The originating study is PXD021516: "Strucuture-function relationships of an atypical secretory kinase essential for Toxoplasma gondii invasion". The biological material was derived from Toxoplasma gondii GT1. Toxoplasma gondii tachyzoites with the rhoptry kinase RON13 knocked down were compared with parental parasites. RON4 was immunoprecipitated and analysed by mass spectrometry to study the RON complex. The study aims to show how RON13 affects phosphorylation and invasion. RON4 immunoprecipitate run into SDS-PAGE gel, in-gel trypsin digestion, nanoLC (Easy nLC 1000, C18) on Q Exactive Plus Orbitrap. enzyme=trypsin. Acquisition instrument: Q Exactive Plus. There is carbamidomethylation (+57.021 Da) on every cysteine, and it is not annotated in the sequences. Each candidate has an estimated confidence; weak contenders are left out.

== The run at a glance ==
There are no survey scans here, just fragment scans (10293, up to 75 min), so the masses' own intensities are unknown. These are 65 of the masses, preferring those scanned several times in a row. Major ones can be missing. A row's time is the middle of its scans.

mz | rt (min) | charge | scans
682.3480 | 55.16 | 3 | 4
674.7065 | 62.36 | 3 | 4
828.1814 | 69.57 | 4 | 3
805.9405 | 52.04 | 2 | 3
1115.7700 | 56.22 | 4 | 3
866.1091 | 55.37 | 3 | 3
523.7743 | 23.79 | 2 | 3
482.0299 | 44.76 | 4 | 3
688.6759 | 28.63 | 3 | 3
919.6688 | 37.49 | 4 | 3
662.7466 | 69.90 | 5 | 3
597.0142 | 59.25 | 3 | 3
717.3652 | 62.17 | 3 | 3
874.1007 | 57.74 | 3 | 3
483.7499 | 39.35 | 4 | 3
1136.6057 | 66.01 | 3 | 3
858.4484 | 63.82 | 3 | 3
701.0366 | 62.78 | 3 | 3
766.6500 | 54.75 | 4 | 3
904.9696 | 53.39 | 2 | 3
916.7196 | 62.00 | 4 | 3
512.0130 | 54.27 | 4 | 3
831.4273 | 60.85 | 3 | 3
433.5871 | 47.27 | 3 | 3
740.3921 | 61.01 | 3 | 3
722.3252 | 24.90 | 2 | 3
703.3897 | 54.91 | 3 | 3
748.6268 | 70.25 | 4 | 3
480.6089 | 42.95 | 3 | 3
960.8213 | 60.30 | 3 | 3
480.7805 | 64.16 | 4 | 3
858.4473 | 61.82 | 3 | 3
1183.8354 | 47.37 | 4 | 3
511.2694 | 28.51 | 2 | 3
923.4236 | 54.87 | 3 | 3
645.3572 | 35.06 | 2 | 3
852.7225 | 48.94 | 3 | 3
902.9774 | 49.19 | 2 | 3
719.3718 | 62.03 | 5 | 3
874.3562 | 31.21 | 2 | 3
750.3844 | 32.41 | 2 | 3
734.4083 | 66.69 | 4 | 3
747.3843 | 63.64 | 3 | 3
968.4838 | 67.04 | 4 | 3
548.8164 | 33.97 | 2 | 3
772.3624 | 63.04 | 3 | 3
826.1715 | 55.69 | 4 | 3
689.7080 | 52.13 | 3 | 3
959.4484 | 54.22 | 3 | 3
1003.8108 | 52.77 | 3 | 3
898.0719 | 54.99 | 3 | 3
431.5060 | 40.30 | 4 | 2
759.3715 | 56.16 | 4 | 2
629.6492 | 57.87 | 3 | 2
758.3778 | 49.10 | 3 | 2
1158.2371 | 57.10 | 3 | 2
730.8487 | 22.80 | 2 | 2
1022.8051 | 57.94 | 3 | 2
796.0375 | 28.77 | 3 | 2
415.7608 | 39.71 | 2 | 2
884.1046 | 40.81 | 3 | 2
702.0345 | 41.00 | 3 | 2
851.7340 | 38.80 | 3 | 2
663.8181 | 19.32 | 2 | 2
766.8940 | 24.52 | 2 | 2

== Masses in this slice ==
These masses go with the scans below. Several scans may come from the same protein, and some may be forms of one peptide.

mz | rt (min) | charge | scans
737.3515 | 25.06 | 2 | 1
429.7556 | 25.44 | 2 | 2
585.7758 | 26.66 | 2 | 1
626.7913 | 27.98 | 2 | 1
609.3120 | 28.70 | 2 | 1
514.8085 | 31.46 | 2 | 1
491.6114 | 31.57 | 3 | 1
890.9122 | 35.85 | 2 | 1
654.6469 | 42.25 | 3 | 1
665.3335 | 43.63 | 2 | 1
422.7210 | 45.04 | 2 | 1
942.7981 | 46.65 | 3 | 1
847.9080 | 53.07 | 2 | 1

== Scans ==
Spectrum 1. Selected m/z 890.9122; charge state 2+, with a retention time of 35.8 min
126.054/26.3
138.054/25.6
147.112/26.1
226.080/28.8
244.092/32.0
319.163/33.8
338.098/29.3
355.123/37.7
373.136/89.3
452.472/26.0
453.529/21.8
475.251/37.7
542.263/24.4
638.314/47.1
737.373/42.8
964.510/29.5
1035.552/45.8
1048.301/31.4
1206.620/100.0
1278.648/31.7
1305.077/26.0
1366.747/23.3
Peak labels:
mz,ion
147.112,y1
319.163,y3
475.251,y5
638.314,y6
737.373,y7
964.510,y9
1035.552,y10
1206.620,y12
244.092,b2
373.136,b3
226.080,b2-18
355.123,b3-18
Proposed peptide: ENEMAGNAVQVYGVGDK - 99%
Source protein: ATP synthase subunit gamma, mitochondrial (TGGT1_231910, A0A125YUH0)

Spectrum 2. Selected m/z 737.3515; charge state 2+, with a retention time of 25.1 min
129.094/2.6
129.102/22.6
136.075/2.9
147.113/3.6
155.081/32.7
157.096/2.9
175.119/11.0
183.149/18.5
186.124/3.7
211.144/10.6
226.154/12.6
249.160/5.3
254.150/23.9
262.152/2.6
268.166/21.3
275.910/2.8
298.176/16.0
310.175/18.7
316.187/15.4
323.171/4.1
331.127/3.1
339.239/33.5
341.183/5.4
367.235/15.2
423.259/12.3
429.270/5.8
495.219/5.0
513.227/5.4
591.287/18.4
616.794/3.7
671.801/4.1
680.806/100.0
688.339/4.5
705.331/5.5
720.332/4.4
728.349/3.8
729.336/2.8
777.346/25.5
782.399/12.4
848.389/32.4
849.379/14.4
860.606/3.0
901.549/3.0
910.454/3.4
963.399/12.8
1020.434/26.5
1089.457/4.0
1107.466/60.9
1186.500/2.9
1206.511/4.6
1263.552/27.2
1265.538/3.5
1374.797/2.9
Peak labels:
mz,ion
175.119,y1
262.152,y2
591.287,y6
720.332,y7
777.346,y8
848.389,y9
963.399,y10
1020.434,y11
1107.466,y12
1263.552,y14
680.806,y15(2+)
211.144,b2
268.166,b3
367.235,b4
1089.457,y12-18
671.801,y15-18(2+)
183.149,a2
339.239,a4
728.349,precursor-18(2+)
129.102,int(GV-28)
155.081,int(PG)
157.096,int(GV)
254.150,int(PGV)
331.127,int(SGDA)
341.183,int(PGVS)
513.227,int(PGVSGD)
Proposed peptide: LPGVSGDAGEGSANSR - 99%
Source protein: Ubiquitin fusion degradation protein UFD1CY (TGGT1_270530, S7V405)

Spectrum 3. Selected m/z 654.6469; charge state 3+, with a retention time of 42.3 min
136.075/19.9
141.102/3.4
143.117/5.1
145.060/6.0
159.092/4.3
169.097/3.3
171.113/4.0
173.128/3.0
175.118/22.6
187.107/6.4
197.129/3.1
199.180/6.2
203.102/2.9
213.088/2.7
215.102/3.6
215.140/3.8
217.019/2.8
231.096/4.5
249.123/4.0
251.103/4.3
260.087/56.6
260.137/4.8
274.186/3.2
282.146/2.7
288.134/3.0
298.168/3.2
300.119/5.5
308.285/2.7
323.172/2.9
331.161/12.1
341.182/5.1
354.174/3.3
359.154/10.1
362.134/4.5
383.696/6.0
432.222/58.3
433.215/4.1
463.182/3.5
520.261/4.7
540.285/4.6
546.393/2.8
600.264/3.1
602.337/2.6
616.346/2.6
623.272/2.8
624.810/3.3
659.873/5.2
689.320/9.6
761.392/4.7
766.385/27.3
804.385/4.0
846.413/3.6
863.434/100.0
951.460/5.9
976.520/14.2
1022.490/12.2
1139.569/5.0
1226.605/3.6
Peak labels:
mz,ion
175.118,y1
540.285,y4
766.385,y6
383.696,y6(2+)
863.434,y7
432.222,y7(2+)
976.520,y8
1139.569,y9
1226.605,y10
145.060,b2
260.087,b3
359.154,b4
846.413,y7-17
331.161,a4
187.107,int(DV-28)
203.102,int(TE-28)
213.088,int(TE-18)
215.102,int(DV)
231.096,int(TE)
249.123,int(FT)
251.103,int(SY)
689.320,int(PPEHLD)
136.075,Imm-Y
Proposed peptide: SGDVFTESYLPPEHLDR - 99%
Source protein: non-specific serine/threonine protein kinase (TGGT1_252360, S7VW28)

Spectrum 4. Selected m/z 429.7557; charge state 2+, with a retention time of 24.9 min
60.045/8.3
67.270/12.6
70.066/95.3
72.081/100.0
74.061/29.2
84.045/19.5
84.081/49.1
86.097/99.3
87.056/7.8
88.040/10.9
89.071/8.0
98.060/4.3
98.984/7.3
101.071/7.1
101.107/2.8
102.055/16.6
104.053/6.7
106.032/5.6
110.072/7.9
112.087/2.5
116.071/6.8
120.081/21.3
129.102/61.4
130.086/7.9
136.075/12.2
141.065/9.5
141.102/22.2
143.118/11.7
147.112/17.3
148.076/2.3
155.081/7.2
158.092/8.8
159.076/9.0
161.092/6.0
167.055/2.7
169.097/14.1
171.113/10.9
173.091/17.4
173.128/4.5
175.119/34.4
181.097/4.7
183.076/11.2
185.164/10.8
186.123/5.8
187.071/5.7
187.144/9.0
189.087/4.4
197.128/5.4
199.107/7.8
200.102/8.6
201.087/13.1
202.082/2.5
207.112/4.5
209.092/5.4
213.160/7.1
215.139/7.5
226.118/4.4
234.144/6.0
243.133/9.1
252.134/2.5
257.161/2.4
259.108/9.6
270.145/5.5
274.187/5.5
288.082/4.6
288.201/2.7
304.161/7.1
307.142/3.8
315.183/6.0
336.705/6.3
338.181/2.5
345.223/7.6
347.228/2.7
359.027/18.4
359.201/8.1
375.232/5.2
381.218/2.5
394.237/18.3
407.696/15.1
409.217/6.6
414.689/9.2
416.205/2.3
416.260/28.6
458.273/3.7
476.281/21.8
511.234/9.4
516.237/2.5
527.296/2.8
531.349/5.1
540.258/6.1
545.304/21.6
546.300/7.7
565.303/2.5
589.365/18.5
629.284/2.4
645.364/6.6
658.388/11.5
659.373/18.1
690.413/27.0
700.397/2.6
Peak labels:
mz,ion
175.119,y1
274.187,y2
375.232,y3
476.281,y4
589.365,y5
690.413,y6
394.237,y7(2+)
169.097,b2
270.145,b3
158.092,y1-17
257.161,y2-17
458.273,y4-18
336.705,y6-18(2+)
252.134,b3-18
141.102,a2
70.066,Imm-P
72.081,Imm-V
74.061,Imm-T
86.097,Imm-L/I
112.087,Imm-R-17
Proposed peptide: APTLTTVR - 99%
Source protein: alanine--glyoxylate transaminase (TGGT1_239530, S7W031)
Likely also present: EALEAAVR (2+, m/z 429.74): b2 201.087, y3 345.223, y4 416.260, y5 545.304, y6 658.388

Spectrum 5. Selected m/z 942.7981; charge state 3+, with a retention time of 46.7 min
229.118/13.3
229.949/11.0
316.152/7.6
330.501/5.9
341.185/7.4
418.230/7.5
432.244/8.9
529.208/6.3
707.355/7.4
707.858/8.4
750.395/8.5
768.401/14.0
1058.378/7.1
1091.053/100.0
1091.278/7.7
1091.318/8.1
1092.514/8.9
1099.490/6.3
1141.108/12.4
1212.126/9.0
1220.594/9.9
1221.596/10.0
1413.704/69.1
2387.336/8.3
Peak labels:
mz,ion
418.230,y4
1091.053,y21(2+)
1220.594,y23(2+)
229.118,b2
316.152,b3
1413.704,b13
707.355,b13(2+)
529.208,b5-18
707.858,b13(2+)+i
Proposed peptide: LDSACVPTVVFSHPPAACVGLTEAEAK - 60%; other - 40%
Source protein: Glutathione reductase (TGGT1_246920, S7WH14), if the peptide is right

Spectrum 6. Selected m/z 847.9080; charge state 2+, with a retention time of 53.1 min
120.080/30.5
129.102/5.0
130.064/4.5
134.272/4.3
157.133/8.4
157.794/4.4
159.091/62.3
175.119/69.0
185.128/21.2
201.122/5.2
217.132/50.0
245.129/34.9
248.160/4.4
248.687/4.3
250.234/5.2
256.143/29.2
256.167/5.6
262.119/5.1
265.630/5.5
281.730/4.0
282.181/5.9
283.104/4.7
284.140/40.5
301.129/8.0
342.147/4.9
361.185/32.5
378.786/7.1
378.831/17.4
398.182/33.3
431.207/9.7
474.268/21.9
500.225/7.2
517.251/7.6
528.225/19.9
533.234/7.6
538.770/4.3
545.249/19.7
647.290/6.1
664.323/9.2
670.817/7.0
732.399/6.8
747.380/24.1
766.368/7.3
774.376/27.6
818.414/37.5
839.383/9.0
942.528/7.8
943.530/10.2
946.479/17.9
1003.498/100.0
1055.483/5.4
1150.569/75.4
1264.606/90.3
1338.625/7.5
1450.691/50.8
Peak labels:
mz,ion
175.119,y1
361.185,y3
474.268,y4
747.380,y6
818.414,y7
946.479,y8
1003.498,y9
1150.569,y10
1264.606,y11
1450.691,y12
774.376,y13(2+)
245.129,b2
431.207,b3
545.249,b4
528.225,b4-17
217.132,a2
157.133,int(IA-28)
185.128,int(IA)
256.143,int(PW-28)
262.119,int(NF)
284.140,int(PW)
301.129,int(WN)
398.182,int(PWN)
120.080,Imm-F
159.091,Imm-W
Proposed peptide: FPWNFGQACIIADR - 99%
Source protein: ATP synthase subunit gamma, mitochondrial (TGGT1_231910, A0A125YUH0)

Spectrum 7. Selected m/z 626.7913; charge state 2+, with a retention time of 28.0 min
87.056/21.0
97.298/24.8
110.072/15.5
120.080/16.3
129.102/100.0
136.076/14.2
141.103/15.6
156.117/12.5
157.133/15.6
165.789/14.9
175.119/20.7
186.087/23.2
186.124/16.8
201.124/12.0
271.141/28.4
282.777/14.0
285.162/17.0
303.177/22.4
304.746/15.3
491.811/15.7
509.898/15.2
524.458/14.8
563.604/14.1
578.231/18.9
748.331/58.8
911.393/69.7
Peak labels:
mz,ion
175.119,y1
303.177,y3
578.231,y5
748.331,y7
911.393,y8
271.141,b3
129.102,a2
186.087,int(NA)
87.056,Imm-N
136.076,Imm-Y
Proposed peptide: GVNAYAVCDAGR - 99%
Source protein: peptidyl-tRNA hydrolase (TGGT1_211240, S7UKJ2)

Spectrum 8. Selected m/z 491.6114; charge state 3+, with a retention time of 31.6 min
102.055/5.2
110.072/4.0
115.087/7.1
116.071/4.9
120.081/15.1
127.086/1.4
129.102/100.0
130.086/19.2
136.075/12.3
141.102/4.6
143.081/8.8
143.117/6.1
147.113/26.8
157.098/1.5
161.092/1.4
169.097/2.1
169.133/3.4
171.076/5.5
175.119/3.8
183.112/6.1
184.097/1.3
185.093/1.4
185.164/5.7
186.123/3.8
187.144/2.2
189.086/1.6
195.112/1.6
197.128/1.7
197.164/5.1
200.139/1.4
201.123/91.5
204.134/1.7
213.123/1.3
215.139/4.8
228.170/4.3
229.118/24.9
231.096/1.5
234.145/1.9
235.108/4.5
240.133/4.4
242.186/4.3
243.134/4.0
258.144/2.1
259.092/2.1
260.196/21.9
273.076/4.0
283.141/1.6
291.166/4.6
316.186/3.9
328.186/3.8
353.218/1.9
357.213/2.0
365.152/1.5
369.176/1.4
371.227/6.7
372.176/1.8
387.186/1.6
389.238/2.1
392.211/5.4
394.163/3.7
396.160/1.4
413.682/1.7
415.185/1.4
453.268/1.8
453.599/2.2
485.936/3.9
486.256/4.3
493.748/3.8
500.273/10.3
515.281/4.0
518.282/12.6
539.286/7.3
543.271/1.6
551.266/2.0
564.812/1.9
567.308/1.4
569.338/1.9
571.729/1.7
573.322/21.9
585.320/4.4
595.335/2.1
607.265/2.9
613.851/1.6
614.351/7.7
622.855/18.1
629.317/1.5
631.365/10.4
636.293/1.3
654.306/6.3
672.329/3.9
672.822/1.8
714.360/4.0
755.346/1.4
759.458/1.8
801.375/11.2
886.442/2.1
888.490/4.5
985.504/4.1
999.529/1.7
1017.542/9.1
Peak labels: nothing assigned
Proposed peptide: no confident match

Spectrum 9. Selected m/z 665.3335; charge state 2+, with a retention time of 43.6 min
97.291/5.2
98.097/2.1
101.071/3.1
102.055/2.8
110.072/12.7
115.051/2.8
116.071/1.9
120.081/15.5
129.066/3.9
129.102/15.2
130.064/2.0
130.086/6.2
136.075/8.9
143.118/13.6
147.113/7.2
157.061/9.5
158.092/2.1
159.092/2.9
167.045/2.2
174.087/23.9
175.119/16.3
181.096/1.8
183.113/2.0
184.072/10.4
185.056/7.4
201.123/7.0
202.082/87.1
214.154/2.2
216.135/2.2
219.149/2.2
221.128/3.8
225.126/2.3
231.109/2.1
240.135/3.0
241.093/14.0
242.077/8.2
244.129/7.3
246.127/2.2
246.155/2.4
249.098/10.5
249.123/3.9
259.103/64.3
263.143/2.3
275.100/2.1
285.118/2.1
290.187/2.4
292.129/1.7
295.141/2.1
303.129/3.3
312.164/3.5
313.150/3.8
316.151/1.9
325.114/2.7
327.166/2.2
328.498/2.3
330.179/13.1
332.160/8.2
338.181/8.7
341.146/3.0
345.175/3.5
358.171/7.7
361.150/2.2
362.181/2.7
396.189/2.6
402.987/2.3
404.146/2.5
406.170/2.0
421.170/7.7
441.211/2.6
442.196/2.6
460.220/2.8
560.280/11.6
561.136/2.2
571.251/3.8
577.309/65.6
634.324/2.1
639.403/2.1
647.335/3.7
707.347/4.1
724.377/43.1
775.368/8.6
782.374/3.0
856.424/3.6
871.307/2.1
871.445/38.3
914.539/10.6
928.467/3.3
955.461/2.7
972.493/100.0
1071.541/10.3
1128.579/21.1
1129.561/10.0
Peak labels:
mz,ion
175.119,y1
246.155,y2
577.309,y5
724.377,y6
871.445,y7
972.493,y8
1128.579,y10
202.082,b2
259.103,b3
358.171,b4
158.092,y1-17
560.280,y5-17
707.347,y6-17
955.461,y8-17
184.072,b2-18
185.056,b2-17
241.093,b3-18
242.077,b3-17
341.146,b4-17
441.211,b5-18
442.196,b5-17
174.087,a2
231.109,a3
330.179,a4
183.113,int(VT-18)
201.123,int(VT)
221.128,int(TF-28)
244.129,int(SGV)
249.123,int(TF)
332.160,int(PAY)
345.175,int(SGVT)
396.189,int(TFF)
120.081,Imm-F
136.075,Imm-Y
Proposed peptide: NSGVTFFPAYAR - 99%
Source protein: Glutathione reductase (TGGT1_246920, S7WH14)

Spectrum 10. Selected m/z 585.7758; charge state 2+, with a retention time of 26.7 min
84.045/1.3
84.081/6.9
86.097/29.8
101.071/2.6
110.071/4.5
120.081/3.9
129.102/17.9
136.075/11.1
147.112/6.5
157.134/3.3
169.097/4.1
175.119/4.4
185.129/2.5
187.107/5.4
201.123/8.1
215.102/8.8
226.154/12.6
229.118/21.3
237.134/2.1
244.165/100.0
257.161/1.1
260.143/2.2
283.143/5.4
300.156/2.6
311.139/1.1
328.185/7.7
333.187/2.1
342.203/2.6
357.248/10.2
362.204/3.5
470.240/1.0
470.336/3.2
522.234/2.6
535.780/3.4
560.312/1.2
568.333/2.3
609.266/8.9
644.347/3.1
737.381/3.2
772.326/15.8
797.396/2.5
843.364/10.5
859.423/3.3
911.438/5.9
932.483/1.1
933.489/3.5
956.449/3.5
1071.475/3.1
Peak labels:
mz,ion
147.112,y1
362.204,y3
522.234,y4
609.266,y5
772.326,y6
843.364,y7
956.449,y8
1071.475,y9
215.102,b2
328.185,b3
129.102,y1-18
257.161,y2-18
187.107,a2
300.156,int(DLA)
84.045,Imm-Q-17
84.081,Imm-K-17
86.097,Imm-L/I
101.071,Imm-Q
136.075,Imm-Y
Proposed peptide: VDLAYSCSQK - 99%
Source protein: alanine--glyoxylate transaminase (TGGT1_239530, S7W031)

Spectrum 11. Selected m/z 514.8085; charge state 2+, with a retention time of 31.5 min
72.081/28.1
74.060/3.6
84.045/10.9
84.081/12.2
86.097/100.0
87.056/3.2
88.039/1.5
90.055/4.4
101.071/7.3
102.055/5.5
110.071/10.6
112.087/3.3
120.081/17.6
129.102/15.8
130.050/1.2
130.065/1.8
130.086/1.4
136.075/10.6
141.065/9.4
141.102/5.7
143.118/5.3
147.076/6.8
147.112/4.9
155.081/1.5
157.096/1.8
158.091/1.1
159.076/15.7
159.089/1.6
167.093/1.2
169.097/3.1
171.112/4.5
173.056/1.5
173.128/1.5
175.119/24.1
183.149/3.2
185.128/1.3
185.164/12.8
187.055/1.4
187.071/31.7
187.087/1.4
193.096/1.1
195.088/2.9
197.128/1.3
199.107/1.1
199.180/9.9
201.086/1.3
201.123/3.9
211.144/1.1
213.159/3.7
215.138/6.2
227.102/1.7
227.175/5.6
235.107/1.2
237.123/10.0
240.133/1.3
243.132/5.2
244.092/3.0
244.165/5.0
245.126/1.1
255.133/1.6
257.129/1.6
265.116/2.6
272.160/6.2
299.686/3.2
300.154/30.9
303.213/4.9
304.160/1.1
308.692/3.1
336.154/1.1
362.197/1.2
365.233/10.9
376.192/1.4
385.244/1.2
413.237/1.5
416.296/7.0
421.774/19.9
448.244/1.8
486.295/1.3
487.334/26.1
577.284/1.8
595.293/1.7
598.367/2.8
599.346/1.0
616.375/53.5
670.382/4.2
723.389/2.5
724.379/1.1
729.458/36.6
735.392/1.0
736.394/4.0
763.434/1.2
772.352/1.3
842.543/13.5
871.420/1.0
Peak labels:
mz,ion
175.119,y1
487.334,y4
616.375,y5
308.692,y5(2+)
729.458,y6
365.233,y6(2+)
300.154,b3
413.237,b4
158.091,y1-17
598.367,y5-18
599.346,y5-17
299.686,y5-18(2+)
201.123,a2
272.160,a3
385.244,a4
185.128,int(AL)
201.086,int(EA)
215.138,int(LE-28)
243.132,int(LE)
72.081,Imm-V
84.045,Imm-E-18
84.081,Imm-K-17
86.097,Imm-L/I
102.055,Imm-E
112.087,Imm-R-17
Proposed peptide: VEALELKAR - 85%; other - 15%
Source protein: Uncharacterized protein (TGGT1_292935, S7UIW3)

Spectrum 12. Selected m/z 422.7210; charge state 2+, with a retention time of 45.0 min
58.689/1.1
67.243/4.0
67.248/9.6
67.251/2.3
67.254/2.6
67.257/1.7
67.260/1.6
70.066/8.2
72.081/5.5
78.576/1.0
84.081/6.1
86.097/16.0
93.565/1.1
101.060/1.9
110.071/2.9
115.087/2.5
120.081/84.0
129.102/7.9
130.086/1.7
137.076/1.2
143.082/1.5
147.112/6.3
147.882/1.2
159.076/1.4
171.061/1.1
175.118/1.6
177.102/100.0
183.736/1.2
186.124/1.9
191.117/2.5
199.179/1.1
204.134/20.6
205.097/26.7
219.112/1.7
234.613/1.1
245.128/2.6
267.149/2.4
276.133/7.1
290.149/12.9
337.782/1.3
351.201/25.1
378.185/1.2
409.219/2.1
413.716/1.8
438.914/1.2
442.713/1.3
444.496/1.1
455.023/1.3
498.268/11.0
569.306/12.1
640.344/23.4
Peak labels:
mz,ion
147.112,y1
204.134,y2
351.201,y3
498.268,y4
569.306,y5
640.344,y6
205.097,b2
276.133,b3
129.102,y1-18
130.086,y1-17
186.124,y2-18
177.102,a2
413.716,precursor-18(2+)
115.087,int(AA-28)
143.082,int(AA)
191.117,int(FA-28)
219.112,int(FA)
290.149,int(FAA)
84.081,Imm-K-17
120.081,Imm-F
Proposed peptide: GFAAFFGK - 99%
Source protein: Ubiquitin fusion degradation protein UFD1CY (TGGT1_270530, S7V405)

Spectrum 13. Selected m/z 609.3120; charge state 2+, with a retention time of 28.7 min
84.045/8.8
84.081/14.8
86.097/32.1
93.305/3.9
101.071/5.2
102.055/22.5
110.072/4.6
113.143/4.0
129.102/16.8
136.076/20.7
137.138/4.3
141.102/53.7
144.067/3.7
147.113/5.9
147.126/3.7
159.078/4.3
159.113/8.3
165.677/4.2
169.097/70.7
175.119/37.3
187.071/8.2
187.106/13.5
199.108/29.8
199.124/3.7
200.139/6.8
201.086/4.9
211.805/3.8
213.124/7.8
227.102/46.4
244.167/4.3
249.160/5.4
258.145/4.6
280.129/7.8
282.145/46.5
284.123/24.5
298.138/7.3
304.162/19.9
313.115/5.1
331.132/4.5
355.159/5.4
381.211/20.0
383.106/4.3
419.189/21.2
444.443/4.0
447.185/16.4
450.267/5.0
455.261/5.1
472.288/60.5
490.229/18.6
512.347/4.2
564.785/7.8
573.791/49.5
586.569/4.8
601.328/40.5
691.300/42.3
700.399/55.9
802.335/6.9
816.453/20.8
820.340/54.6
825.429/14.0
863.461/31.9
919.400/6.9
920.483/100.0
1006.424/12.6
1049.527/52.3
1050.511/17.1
Peak labels:
mz,ion
175.119,y1
472.288,y4
601.328,y5
700.399,y6
863.461,y7
920.483,y8
1049.527,y9
573.791,y10(2+)
169.097,b2
298.138,b3
355.159,b4
455.261,y4-17
564.785,y10-18(2+)
280.129,b3-18
141.102,a2
159.078,int(EG-28)
187.071,int(EG)
199.108,int(PT)
227.102,int(PE)
284.123,int(PEG)
447.185,int(PEGY)
84.045,Imm-E-18
102.055,Imm-E
136.076,Imm-Y
Proposed peptide: APEGYVEPTVR - 99%
Source protein: Ubiquitin fusion degradation protein UFD1CY (TGGT1_270530, S7V405)

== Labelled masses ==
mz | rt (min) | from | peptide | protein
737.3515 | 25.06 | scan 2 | LPGVSGDAGEGSANSR | Ubiquitin fusion degradation protein UFD1CY (S7V405)
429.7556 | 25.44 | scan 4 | APTLTTVR | alanine--glyoxylate transaminase (S7W031)
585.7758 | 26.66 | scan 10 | VDLAYSCSQK | alanine--glyoxylate transaminase (S7W031)
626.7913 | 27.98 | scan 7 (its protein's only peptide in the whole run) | GVNAYAVCDAGR | peptidyl-tRNA hydrolase (S7UKJ2) (rests on one peptide)
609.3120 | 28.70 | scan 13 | APEGYVEPTVR | Ubiquitin fusion degradation protein UFD1CY (S7V405)
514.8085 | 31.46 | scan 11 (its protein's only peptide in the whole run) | VEALELKAR | Uncharacterized protein (S7UIW3) (rests on one peptide)
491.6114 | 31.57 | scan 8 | unlabelled | -
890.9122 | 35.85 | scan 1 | ENEMAGNAVQVYGVGDK | ATP synthase subunit gamma, mitochondrial (A0A125YUH0)
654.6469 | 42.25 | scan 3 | SGDVFTESYLPPEHLDR | non-specific serine/threonine protein kinase (S7VW28)
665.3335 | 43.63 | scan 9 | NSGVTFFPAYAR | Glutathione reductase (S7WH14)
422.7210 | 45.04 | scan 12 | GFAAFFGK | Ubiquitin fusion degradation protein UFD1CY (S7V405)
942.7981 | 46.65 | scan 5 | LDSACVPTVVFSHPPAACVGLTEAEAK (uncertain) | Glutathione reductase (S7WH14), if the peptide is right
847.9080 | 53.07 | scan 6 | FPWNFGQACIIADR | ATP synthase subunit gamma, mitochondrial (A0A125YUH0)

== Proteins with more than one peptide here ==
- Scans 1 and 6: 2 peptides of ATP synthase subunit gamma, mitochondrial (TGGT1_231910, A0A125YUH0). These scans cover residues 134-150 and 173-186 of its 314 residues.
- Scans 2, 12 and 13: 3 peptides of Ubiquitin fusion degradation protein UFD1CY (TGGT1_270530, S7V405). These scans cover residues 193-203 and 307-330 of its 335 residues.
- Scans 4 and 10: 2 peptides of alanine--glyoxylate transaminase (TGGT1_239530, S7W031). These scans cover residues 200-209 and 314-321 of its 381 residues.